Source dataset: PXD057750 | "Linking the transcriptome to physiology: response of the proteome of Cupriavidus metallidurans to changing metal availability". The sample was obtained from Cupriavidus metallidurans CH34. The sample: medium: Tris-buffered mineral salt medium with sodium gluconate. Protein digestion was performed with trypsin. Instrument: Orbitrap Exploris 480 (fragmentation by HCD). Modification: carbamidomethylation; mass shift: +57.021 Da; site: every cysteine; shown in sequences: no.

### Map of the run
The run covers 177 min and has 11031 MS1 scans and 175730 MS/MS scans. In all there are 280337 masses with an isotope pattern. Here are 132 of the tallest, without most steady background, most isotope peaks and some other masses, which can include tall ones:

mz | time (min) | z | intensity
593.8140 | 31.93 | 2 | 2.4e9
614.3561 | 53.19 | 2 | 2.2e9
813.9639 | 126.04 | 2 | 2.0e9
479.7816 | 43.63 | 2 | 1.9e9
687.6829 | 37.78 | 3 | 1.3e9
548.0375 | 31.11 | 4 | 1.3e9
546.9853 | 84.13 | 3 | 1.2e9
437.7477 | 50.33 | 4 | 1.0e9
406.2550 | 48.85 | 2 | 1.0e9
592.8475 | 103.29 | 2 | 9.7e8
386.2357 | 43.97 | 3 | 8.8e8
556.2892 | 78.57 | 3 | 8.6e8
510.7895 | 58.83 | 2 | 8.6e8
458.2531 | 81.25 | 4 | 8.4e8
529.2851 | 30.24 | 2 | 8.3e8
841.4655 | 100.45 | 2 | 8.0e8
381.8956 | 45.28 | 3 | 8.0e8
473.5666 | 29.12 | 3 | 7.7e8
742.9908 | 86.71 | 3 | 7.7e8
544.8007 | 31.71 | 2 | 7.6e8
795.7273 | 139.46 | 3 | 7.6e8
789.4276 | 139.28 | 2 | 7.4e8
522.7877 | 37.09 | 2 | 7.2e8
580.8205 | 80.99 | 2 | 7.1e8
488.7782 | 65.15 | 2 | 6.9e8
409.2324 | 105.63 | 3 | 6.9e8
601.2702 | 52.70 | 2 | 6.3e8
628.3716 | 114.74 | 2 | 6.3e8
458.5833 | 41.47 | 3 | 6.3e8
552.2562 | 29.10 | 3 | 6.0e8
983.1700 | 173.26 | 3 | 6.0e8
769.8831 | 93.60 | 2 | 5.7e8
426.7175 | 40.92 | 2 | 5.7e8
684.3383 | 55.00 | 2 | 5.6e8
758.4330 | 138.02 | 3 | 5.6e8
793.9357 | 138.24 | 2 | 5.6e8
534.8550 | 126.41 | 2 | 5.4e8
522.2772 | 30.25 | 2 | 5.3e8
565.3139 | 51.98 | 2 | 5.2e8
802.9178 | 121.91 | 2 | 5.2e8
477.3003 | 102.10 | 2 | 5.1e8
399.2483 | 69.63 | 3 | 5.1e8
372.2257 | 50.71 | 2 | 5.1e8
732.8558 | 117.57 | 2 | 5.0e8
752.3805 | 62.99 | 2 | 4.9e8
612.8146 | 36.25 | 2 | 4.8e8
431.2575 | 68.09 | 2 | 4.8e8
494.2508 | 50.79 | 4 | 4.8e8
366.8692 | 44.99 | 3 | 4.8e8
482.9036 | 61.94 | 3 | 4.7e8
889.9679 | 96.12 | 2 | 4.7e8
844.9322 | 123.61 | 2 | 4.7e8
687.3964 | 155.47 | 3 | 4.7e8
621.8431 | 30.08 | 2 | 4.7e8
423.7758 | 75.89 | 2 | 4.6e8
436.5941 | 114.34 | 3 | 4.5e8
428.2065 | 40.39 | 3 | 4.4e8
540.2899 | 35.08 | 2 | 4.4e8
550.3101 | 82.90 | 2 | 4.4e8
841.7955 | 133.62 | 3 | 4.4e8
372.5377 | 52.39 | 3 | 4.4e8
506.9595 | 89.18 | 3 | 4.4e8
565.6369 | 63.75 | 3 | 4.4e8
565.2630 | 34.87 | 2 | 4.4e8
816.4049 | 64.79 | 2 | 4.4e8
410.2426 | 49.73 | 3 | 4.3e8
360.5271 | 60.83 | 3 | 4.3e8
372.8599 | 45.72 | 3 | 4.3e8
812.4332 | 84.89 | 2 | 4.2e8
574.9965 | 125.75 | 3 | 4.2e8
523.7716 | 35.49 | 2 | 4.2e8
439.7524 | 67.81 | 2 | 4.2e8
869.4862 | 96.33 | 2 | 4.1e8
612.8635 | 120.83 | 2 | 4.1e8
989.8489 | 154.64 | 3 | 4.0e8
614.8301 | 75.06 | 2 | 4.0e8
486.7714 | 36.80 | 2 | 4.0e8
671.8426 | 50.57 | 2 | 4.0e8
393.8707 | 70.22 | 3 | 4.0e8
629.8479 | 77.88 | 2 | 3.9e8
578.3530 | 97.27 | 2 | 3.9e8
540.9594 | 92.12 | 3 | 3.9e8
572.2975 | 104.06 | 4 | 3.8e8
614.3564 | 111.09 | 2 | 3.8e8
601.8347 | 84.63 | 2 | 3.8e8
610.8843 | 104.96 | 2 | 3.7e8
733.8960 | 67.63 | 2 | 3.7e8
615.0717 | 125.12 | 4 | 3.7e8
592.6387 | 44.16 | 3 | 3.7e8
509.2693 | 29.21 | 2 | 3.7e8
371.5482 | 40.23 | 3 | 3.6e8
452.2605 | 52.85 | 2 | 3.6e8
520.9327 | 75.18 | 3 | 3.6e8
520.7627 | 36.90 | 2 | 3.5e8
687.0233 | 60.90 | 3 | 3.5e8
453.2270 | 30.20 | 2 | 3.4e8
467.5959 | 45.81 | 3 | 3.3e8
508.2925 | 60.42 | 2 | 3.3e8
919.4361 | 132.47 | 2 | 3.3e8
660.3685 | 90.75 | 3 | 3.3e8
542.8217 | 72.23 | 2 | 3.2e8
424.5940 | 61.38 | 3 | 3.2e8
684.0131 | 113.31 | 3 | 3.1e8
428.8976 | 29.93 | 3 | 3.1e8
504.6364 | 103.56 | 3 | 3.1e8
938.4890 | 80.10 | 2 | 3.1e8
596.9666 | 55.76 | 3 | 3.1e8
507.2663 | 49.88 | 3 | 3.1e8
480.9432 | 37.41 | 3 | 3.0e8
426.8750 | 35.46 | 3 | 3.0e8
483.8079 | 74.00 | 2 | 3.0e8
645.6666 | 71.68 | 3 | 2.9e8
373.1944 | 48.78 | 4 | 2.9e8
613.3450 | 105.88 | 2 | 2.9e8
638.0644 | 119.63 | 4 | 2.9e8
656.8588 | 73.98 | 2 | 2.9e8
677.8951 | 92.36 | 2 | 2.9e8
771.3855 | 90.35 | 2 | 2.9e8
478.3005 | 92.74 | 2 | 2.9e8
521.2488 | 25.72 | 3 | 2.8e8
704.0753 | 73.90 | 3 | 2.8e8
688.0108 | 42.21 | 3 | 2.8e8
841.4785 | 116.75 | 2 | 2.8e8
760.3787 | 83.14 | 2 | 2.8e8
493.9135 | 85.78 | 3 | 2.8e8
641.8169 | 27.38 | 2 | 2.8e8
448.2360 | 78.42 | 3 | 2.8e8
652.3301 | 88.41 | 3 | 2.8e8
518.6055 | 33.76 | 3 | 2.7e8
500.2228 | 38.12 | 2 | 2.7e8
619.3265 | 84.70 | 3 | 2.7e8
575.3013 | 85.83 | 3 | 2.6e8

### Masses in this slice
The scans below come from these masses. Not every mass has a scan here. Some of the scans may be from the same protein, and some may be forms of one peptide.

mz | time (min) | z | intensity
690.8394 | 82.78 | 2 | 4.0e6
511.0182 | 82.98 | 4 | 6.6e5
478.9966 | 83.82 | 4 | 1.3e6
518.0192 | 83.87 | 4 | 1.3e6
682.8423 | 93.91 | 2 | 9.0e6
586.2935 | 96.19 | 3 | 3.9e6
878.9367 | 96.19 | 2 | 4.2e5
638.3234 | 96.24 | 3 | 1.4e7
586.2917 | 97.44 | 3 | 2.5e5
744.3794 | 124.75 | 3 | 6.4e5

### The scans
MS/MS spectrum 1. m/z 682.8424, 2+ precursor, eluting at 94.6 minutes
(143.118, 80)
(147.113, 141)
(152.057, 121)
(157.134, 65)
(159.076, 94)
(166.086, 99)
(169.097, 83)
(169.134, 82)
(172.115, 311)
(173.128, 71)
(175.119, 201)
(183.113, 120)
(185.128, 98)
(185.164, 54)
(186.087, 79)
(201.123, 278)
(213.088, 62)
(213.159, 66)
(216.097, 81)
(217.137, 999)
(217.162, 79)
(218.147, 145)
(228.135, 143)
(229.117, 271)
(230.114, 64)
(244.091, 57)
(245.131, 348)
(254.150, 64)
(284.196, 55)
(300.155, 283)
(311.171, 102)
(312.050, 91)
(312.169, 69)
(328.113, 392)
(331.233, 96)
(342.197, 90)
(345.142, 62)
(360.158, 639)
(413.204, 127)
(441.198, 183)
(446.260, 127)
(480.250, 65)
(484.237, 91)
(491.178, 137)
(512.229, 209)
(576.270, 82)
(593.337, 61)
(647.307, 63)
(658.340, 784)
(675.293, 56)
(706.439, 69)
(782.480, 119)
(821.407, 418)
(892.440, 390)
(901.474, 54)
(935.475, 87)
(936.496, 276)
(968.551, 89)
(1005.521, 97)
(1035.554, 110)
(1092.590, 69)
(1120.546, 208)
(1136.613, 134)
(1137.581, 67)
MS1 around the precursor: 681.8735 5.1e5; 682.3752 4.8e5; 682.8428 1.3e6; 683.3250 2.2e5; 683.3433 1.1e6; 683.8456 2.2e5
Putative peptide: MLDLAYPDDIAK
Estimated confidence: very strong
Source protein: DNA-directed RNA polymerase subunit beta (rpoB, Q1LI20)
Peaks accounted for: 147.113 -> y(1), 218.147 -> y(2), 331.233 -> y(3), 446.260 -> y(4), 658.340 -> y(6), 821.407 -> y(7), 892.440 -> y(8), 1005.521 -> y(9), 1120.546 -> y(10), 245.131 -> b(2), 360.158 -> b(3), 201.123 -> y(2)-NH3, 217.137 -> a(2), 157.134 -> internal-LA-CO, 185.128 -> internal-LA, 213.088 -> internal-PD, 229.117 -> internal-LD, 300.155 -> internal-DLA, 328.113 -> internal-PDD, 441.198 -> internal-PDDI, 491.178 -> internal-YPDD

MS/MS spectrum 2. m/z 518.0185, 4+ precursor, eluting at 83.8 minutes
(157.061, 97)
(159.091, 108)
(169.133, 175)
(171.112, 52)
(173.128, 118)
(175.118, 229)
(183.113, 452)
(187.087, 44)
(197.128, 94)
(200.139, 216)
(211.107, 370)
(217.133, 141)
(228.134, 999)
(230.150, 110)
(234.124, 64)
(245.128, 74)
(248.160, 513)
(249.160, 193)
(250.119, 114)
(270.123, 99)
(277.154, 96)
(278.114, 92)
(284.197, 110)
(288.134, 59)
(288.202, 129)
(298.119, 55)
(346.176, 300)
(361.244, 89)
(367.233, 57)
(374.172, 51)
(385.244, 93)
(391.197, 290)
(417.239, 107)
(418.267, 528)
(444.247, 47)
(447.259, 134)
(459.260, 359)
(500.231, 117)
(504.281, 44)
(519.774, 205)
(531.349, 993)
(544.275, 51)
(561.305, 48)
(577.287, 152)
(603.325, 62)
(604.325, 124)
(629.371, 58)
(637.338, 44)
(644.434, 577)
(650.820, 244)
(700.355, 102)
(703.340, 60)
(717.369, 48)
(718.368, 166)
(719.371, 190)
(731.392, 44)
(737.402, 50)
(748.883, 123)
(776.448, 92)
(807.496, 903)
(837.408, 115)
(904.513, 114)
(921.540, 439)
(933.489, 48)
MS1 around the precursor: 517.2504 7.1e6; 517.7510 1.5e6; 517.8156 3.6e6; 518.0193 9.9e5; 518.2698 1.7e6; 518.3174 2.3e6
Putative peptide: GVPFATPVFDGAHEAEIRR
Estimated confidence: strong
Source protein: DNA-directed RNA polymerase subunit beta (rpoB, Q1LI20)
Peaks accounted for: 175.118 -> y(1), 519.774 -> y(9)++, 577.287 -> y(10)++, 650.820 -> y(11)++, 700.355 -> y(12)++, 748.883 -> y(13)++
Probably co-isolated: LNYILGITK/2 at m/z 517.82, with 228.134 -> b(2), 248.160 -> y(2), 361.244 -> y(3), 391.197 -> b(3), 418.267 -> y(4), 504.281 -> b(4), 531.349 -> y(5), 644.434 -> y(6), 807.496 -> y(7), 921.540 -> y(8)

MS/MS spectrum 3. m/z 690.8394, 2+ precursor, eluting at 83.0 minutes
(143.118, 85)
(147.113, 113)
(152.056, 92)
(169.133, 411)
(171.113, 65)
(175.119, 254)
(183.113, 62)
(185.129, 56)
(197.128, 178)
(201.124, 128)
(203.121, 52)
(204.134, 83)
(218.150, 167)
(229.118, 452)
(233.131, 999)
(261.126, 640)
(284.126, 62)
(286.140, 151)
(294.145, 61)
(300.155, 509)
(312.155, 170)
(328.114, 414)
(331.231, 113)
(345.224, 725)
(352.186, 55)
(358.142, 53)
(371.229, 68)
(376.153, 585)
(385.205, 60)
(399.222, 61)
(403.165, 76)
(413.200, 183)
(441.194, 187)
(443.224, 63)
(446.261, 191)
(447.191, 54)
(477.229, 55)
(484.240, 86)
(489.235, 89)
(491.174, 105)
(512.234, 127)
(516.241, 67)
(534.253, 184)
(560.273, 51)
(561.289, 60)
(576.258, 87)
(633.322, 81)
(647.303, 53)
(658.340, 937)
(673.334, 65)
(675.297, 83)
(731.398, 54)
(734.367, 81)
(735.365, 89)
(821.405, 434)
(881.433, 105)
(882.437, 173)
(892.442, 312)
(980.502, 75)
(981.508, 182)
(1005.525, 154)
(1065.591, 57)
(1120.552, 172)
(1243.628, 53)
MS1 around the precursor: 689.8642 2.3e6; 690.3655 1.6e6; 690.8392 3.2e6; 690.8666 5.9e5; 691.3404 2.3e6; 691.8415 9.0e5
Relative to scan 1, this peptide measures about 15.99 Da heavier. Recurring here: scan 1's y(2), y(3), y(4), y(6), y(7), y(8), y(9) and y(10). Shifted by that mass: that scan's b(2) to 261.126, b(3) to 376.153.
Putative peptide: M[Oxidation]LDLAYPDDIAK
Estimated confidence: very strong
Source protein: DNA-directed RNA polymerase subunit beta (rpoB, Q1LI20)
Peaks accounted for: 147.113 -> y(1), 218.150 -> y(2), 331.231 -> y(3), 446.261 -> y(4), 561.289 -> y(5), 658.340 -> y(6), 821.405 -> y(7), 892.442 -> y(8), 1005.525 -> y(9), 1120.552 -> y(10), 261.126 -> b(2), 376.153 -> b(3), 489.235 -> b(4), 560.273 -> b(5), 201.124 -> y(2)-NH3, 197.128 -> b(2)-CH4SO, 312.155 -> b(3)-CH4SO, 358.142 -> b(3)-H2O, 233.131 -> a(2), 185.129 -> internal-LA, 229.118 -> internal-LD, 300.155 -> internal-DLA, 328.114 -> internal-PDD, 491.174 -> internal-YPDD, 512.234 -> internal-PDDIA

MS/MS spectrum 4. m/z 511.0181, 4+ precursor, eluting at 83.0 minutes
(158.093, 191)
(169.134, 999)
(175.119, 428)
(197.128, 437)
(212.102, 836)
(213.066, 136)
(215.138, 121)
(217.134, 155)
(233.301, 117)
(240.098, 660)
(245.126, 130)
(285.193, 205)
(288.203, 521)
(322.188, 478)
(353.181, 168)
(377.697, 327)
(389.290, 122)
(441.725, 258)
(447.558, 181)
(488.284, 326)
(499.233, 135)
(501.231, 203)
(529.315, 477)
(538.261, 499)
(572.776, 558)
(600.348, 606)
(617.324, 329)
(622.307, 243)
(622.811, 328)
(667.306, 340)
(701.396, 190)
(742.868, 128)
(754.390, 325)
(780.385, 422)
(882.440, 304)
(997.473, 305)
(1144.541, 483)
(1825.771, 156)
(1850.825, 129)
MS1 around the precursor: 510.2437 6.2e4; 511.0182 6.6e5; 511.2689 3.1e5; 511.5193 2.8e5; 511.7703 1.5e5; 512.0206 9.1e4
Putative peptide: KGVPFATPVFDGAHEAEIR
Estimated confidence: very strong
Source protein: DNA-directed RNA polymerase subunit beta (rpoB, Q1LI20)
Peaks accounted for: 175.119 -> y(1), 288.203 -> y(2), 488.284 -> y(4), 617.324 -> y(5), 754.390 -> y(6), 377.697 -> y(6)++, 882.440 -> y(8), 441.725 -> y(8)++, 997.473 -> y(9), 499.233 -> y(9)++, 1144.541 -> y(10), 572.776 -> y(10)++, 622.307 -> y(11)++, 447.558 -> y(12)+++, 285.193 -> b(3), 529.315 -> b(5), 600.348 -> b(6), 701.396 -> b(7), 158.093 -> y(1)-NH3, 169.134 -> internal-VP-CO, 197.128 -> internal-VP, 622.811 -> y(11)++ iso1

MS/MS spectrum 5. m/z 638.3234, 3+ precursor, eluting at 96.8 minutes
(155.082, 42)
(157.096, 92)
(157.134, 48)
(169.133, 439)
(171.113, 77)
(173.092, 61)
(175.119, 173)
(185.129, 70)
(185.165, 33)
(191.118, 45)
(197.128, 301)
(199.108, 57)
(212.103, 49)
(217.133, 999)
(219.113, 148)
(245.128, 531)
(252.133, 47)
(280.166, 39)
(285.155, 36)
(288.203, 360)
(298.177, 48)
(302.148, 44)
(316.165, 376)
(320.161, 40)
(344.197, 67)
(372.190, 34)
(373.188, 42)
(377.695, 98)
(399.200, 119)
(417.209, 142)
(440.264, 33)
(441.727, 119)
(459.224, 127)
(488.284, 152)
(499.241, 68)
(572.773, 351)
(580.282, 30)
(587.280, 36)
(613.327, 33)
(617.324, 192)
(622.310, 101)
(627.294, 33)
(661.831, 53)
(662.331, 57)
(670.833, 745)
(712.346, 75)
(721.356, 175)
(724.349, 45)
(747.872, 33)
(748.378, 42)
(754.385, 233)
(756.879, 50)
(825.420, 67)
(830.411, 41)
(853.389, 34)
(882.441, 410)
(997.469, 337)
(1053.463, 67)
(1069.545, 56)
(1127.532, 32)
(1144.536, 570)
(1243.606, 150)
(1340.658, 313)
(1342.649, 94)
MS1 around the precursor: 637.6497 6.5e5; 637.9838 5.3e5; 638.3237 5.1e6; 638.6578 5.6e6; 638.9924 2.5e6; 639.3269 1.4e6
Against scan 4, the neutral mass is about 128.09 Da lighter. Shared peaks include scan 4's y(6)++, y(8), y(8)++, y(9), y(9)++, y(10), y(10)++ and y(11)++. Shifted by that mass: scan 4's b(3) to 157.096 (b(2) here).
Putative peptide: GVPFATPVFDGAHEAEIR
Estimated confidence: very strong
Source protein: DNA-directed RNA polymerase subunit beta (rpoB, Q1LI20)
Peaks accounted for: 175.119 -> y(1), 288.203 -> y(2), 488.284 -> y(4), 617.324 -> y(5), 754.385 -> y(6), 377.695 -> y(6)++, 825.420 -> y(7), 882.441 -> y(8), 441.727 -> y(8)++, 997.469 -> y(9), 499.241 -> y(9)++, 1144.536 -> y(10), 572.773 -> y(10)++, 1243.606 -> y(11), 622.310 -> y(11)++, 1340.658 -> y(12), 670.833 -> y(12)++, 721.356 -> y(13)++, 756.879 -> y(14)++, 830.411 -> y(15)++, 157.096 -> b(2), 661.831 -> y(12)-H2O++, 712.346 -> y(13)-H2O++, 747.872 -> y(14)-H2O++, 155.082 -> internal-AT-H2O, 169.133 -> internal-VP-CO, 171.113 -> internal-TP-CO, 173.092 -> internal-AT, 191.118 -> internal-FA-CO, 197.128 -> internal-VP, 199.108 -> internal-TP, 217.133 -> internal-PF-CO, 219.113 -> internal-FA, 245.128 -> internal-PF, 280.166 -> internal-TPV-H2O, 298.177 -> internal-TPV, 302.148 -> internal-FAT-H2O, 316.165 -> internal-PFA, 320.161 -> internal-FAT, 344.197 -> internal-VPF, 459.224 -> internal-PVFD, 587.280 -> internal-PVFDGA, 662.331 -> y(12)-H2O++ iso1, 748.378 -> y(14)-H2O++ iso1

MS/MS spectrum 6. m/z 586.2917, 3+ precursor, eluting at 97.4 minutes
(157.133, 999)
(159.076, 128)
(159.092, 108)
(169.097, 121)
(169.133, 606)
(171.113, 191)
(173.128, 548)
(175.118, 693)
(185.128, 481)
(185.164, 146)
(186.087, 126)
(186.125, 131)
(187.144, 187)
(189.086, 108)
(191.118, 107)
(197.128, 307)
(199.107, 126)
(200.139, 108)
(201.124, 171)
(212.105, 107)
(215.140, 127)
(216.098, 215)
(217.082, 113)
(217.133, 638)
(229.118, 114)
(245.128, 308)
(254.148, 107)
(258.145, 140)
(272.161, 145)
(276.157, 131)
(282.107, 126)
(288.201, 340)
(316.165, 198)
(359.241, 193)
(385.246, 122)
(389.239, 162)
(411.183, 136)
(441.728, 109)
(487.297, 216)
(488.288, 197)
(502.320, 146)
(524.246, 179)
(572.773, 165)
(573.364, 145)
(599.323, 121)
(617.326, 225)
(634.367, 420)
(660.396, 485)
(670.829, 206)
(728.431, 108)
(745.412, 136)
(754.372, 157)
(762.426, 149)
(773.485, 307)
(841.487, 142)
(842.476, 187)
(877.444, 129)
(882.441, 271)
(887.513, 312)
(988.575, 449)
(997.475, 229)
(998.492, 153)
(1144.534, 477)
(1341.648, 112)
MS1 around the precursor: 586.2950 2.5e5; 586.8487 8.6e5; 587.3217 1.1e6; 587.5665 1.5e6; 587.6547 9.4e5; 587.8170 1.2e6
Relative to scan 5, the neutral mass is about 156.10 Da lighter. Recurring here: scan 5's y(4), y(5), y(6), y(8), y(8)++, y(9), y(10) and y(10)++.
Putative peptide: PFATPVFDGAHEAEIR
Estimated confidence: very strong
Source protein: DNA-directed RNA polymerase subunit beta (rpoB, Q1LI20)
Peaks accounted for: 175.118 -> y(1), 288.201 -> y(2), 488.288 -> y(4), 617.326 -> y(5), 754.372 -> y(6), 882.441 -> y(8), 441.728 -> y(8)++, 997.475 -> y(9), 1144.534 -> y(10), 572.773 -> y(10)++, 245.128 -> b(2), 316.165 -> b(3), 599.323 -> y(5)-H2O, 217.133 -> a(2)

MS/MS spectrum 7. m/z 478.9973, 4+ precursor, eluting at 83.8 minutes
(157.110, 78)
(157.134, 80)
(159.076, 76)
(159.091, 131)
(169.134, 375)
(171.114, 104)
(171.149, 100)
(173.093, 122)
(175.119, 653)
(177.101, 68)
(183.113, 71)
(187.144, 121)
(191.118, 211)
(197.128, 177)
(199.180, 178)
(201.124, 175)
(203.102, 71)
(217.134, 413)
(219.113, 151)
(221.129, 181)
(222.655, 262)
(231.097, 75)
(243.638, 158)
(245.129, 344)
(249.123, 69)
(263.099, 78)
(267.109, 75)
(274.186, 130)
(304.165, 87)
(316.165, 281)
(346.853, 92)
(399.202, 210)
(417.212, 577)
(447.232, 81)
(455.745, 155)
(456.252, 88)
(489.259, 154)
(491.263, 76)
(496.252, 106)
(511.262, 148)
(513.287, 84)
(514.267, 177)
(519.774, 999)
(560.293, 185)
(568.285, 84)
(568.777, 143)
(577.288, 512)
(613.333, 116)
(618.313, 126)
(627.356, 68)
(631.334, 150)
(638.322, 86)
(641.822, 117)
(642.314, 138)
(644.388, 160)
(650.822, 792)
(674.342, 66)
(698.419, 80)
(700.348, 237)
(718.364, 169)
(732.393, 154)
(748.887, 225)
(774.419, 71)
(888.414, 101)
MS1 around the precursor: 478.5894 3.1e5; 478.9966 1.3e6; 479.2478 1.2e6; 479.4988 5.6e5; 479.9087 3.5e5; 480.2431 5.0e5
Compared with scan 2, the neutral mass is about 156.08 Da lighter. Shared peaks include that scan's y(1), y(9)++, y(10)++, y(11)++ and y(13)++.
Putative peptide: PFATPVFDGAHEAEIRR
Estimated confidence: very strong
Source protein: DNA-directed RNA polymerase subunit beta (rpoB, Q1LI20)
Peaks accounted for: 175.119 -> y(1), 222.655 -> y(3)++, 644.388 -> y(5), 455.745 -> y(7)++, 304.165 -> y(7)+++, 491.263 -> y(8)++, 519.774 -> y(9)++, 346.853 -> y(9)+++, 577.288 -> y(10)++, 650.822 -> y(11)++, 748.887 -> y(13)++, 245.129 -> b(2), 316.165 -> b(3), 417.212 -> b(4), 514.267 -> b(5), 613.333 -> b(6), 157.110 -> y(1)-H2O, 627.356 -> y(5)-NH3, 447.232 -> y(7)-NH3++, 511.262 -> y(9)-NH3++, 568.285 -> y(10)-H2O++, 568.777 -> y(10)-NH3++, 641.822 -> y(11)-H2O++, 642.314 -> y(11)-NH3++, 399.202 -> b(4)-H2O, 496.252 -> b(5)-H2O, 217.134 -> a(2), 638.322 -> prec+++, 169.134 -> internal-PV-CO, 173.093 -> internal-AT, 191.118 -> internal-FA-CO, 197.128 -> internal-PV, 219.113 -> internal-FA, 267.109 -> internal-HE

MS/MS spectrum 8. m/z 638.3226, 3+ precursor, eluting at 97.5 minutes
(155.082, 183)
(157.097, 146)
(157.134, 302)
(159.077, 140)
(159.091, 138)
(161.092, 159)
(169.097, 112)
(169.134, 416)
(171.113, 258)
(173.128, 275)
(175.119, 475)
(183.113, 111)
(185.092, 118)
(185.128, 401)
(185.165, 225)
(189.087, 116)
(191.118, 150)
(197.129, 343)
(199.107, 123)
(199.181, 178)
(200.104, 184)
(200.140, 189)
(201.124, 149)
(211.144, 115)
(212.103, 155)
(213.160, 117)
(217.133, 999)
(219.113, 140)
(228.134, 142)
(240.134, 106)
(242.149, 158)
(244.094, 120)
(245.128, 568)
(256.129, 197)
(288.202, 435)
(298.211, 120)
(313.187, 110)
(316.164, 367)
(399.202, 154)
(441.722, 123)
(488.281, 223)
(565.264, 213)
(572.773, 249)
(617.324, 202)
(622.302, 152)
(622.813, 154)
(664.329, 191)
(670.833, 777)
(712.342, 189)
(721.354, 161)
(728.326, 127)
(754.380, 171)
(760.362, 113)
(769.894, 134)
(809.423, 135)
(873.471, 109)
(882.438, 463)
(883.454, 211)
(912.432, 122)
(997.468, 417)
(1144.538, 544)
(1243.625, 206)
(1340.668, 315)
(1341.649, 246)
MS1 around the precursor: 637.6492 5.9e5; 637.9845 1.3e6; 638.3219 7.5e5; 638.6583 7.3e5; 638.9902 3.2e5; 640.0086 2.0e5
Same precursor as scan 5. Shared peaks include scan 5's y(9), y(10), y(10)++, y(11), y(11)++, y(12), y(12)++ and y(13)++.
Putative peptide: GVPFATPVFDGAHEAEIR
Estimated confidence: very strong
Source protein: DNA-directed RNA polymerase subunit beta (rpoB, Q1LI20)
Peaks accounted for: 175.119 -> y(1), 288.202 -> y(2), 488.281 -> y(4), 617.324 -> y(5), 754.380 -> y(6), 882.438 -> y(8), 441.722 -> y(8)++, 997.468 -> y(9), 1144.538 -> y(10), 572.773 -> y(10)++, 1243.625 -> y(11), 622.302 -> y(11)++, 1340.668 -> y(12), 670.833 -> y(12)++, 721.354 -> y(13)++, 157.097 -> b(2), 712.342 -> y(13)-H2O++, 244.094 -> internal-DGA, 316.164 -> internal-PFA

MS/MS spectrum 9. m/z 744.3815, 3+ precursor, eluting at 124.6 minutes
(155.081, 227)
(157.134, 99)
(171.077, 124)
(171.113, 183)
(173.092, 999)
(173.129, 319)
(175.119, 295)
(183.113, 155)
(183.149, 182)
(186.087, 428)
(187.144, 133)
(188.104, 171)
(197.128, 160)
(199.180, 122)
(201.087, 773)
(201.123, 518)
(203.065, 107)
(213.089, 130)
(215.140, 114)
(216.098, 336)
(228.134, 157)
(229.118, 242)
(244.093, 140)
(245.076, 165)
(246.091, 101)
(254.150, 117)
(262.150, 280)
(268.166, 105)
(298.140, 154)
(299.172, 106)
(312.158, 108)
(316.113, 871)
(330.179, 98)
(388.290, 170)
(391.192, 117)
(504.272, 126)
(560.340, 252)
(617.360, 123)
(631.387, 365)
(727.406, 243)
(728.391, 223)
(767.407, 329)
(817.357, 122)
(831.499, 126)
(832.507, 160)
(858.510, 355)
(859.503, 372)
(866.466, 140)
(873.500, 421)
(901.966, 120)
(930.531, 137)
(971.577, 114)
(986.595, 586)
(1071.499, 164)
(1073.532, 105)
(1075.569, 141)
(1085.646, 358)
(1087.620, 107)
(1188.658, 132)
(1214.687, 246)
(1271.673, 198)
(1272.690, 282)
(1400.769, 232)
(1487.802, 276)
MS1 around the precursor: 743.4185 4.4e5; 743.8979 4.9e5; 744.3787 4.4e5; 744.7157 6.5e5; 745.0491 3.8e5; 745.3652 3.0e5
Putative peptide: AEDLDSLSDAEVLELAGN[Deamidated]LKK
Estimated confidence: very strong
Source protein: DNA-directed RNA polymerase subunit beta (rpoB, Q1LI20)
Peaks accounted for: 388.290 -> y(3), 560.340 -> y(5), 631.387 -> y(6), 873.500 -> y(8), 986.595 -> y(9), 1085.646 -> y(10), 1214.687 -> y(11), 1400.769 -> y(13), 1487.802 -> y(14), 901.966 -> y(17)++, 201.087 -> b(2), 316.113 -> b(3), 173.092 -> a(2), 244.093 -> internal-AGN[Deamidated]

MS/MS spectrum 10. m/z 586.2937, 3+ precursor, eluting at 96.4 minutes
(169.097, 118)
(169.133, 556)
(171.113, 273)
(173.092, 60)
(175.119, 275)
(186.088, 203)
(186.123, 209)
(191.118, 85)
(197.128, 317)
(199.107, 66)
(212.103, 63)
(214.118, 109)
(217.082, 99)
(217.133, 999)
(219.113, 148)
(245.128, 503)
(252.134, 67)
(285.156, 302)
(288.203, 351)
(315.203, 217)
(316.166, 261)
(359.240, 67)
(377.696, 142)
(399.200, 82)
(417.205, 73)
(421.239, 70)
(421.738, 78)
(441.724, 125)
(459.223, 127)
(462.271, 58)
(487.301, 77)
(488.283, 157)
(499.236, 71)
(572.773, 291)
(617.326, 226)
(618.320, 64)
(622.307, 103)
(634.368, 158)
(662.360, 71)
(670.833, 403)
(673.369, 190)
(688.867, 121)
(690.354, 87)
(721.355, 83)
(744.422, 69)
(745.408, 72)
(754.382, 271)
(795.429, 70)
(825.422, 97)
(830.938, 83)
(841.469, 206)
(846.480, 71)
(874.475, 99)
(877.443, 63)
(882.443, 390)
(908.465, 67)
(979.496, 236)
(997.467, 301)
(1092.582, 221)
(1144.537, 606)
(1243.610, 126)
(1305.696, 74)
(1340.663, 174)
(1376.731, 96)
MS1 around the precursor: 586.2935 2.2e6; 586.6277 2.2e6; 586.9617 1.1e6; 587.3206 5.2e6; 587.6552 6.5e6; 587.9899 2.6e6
The same precursor as scan 6. Recurring here: that scan's y(4), y(5), y(6), y(8), y(8)++, y(9), y(10) and y(10)++.
Putative peptide: PFATPVFDGAHEAEIR
Estimated confidence: very strong
Source protein: DNA-directed RNA polymerase subunit beta (rpoB, Q1LI20)
Peaks accounted for: 175.119 -> y(1), 288.203 -> y(2), 488.283 -> y(4), 617.326 -> y(5), 754.382 -> y(6), 377.696 -> y(6)++, 825.422 -> y(7), 882.443 -> y(8), 441.724 -> y(8)++, 997.467 -> y(9), 499.236 -> y(9)++, 1144.537 -> y(10), 572.773 -> y(10)++, 1243.610 -> y(11), 622.307 -> y(11)++, 1340.663 -> y(12), 670.833 -> y(12)++, 721.355 -> y(13)++, 245.128 -> b(2), 316.166 -> b(3), 399.200 -> b(4)-H2O, 217.133 -> a(2), 169.133 -> internal-PV-CO, 171.113 -> internal-TP-CO, 173.092 -> internal-AT, 191.118 -> internal-FA-CO, 197.128 -> internal-PV, 199.107 -> internal-TP, 219.113 -> internal-FA, 459.223 -> internal-PVFD

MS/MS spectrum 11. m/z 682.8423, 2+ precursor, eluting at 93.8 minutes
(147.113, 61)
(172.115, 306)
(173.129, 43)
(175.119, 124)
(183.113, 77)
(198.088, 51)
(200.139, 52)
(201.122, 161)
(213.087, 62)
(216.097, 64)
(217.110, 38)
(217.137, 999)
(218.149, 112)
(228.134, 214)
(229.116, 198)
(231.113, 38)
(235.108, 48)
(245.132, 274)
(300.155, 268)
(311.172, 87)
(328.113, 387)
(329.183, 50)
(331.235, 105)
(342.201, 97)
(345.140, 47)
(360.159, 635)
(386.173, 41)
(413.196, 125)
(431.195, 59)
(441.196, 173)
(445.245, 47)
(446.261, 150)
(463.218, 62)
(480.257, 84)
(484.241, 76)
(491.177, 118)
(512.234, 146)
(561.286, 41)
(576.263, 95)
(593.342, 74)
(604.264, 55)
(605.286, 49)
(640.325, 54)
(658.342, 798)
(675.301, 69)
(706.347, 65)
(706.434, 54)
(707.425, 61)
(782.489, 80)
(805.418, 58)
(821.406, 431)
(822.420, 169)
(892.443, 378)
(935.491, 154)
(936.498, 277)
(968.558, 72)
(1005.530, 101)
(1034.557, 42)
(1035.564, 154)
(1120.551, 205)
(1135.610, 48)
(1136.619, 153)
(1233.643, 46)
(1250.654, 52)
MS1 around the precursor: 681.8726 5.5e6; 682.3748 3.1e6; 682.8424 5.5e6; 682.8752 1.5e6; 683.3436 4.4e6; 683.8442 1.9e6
The same precursor as scan 1. Recurring here: that scan's y(2), y(3), y(4), y(6), y(7), y(8), y(9) and y(10).
Putative peptide: MLDLAYPDDIAK
Estimated confidence: very strong
Source protein: DNA-directed RNA polymerase subunit beta (rpoB, Q1LI20)
Peaks accounted for: 147.113 -> y(1), 218.149 -> y(2), 331.235 -> y(3), 446.261 -> y(4), 561.286 -> y(5), 658.342 -> y(6), 821.406 -> y(7), 892.443 -> y(8), 1005.530 -> y(9), 1120.551 -> y(10), 1233.643 -> y(11), 245.132 -> b(2), 360.159 -> b(3), 200.139 -> y(2)-H2O, 201.122 -> y(2)-NH3, 640.325 -> y(6)-H2O, 217.137 -> a(2), 213.087 -> internal-PD, 235.108 -> internal-AY, 300.155 -> internal-DLA, 328.113 -> internal-PDD, 342.201 -> internal-LDL, 441.196 -> internal-PDDI, 445.245 -> internal-LAYP, 463.218 -> internal-DLAY, 491.177 -> internal-YPDD, 512.234 -> internal-PDDIA
Probably co-isolated: INTVNDLIAYAR/2 at m/z 681.87, with 175.119 -> y(1), 228.134 -> b(2), 329.183 -> b(3), 480.257 -> y(4), 593.342 -> y(5), 935.491 -> y(8), 1034.557 -> y(9), 1135.610 -> y(10)

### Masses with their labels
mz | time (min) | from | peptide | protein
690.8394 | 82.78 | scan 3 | M[Oxidation]LDLAYPDDIAK | rpoB
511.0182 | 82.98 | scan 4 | KGVPFATPVFDGAHEAEIR | rpoB
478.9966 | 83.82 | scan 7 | PFATPVFDGAHEAEIRR | rpoB
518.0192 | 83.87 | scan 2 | GVPFATPVFDGAHEAEIRR | rpoB
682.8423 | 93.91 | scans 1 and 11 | MLDLAYPDDIAK | rpoB
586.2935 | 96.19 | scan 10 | PFATPVFDGAHEAEIR | rpoB
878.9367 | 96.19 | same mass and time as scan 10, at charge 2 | PFATPVFDGAHEAEIR | rpoB
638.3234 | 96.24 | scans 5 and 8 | GVPFATPVFDGAHEAEIR | rpoB
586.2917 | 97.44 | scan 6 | PFATPVFDGAHEAEIR | rpoB
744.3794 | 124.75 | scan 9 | AEDLDSLSDAEVLELAGN[Deamidated]LKK | rpoB

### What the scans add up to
- Scans 1, 2, 3, 4, 5, 6, 7, 8, 9, 10 and 11: 7 peptides of DNA-directed RNA polymerase subunit beta (rpoB, Q1LI20). These scans cover residues 1174-1225 of its 1368 residues.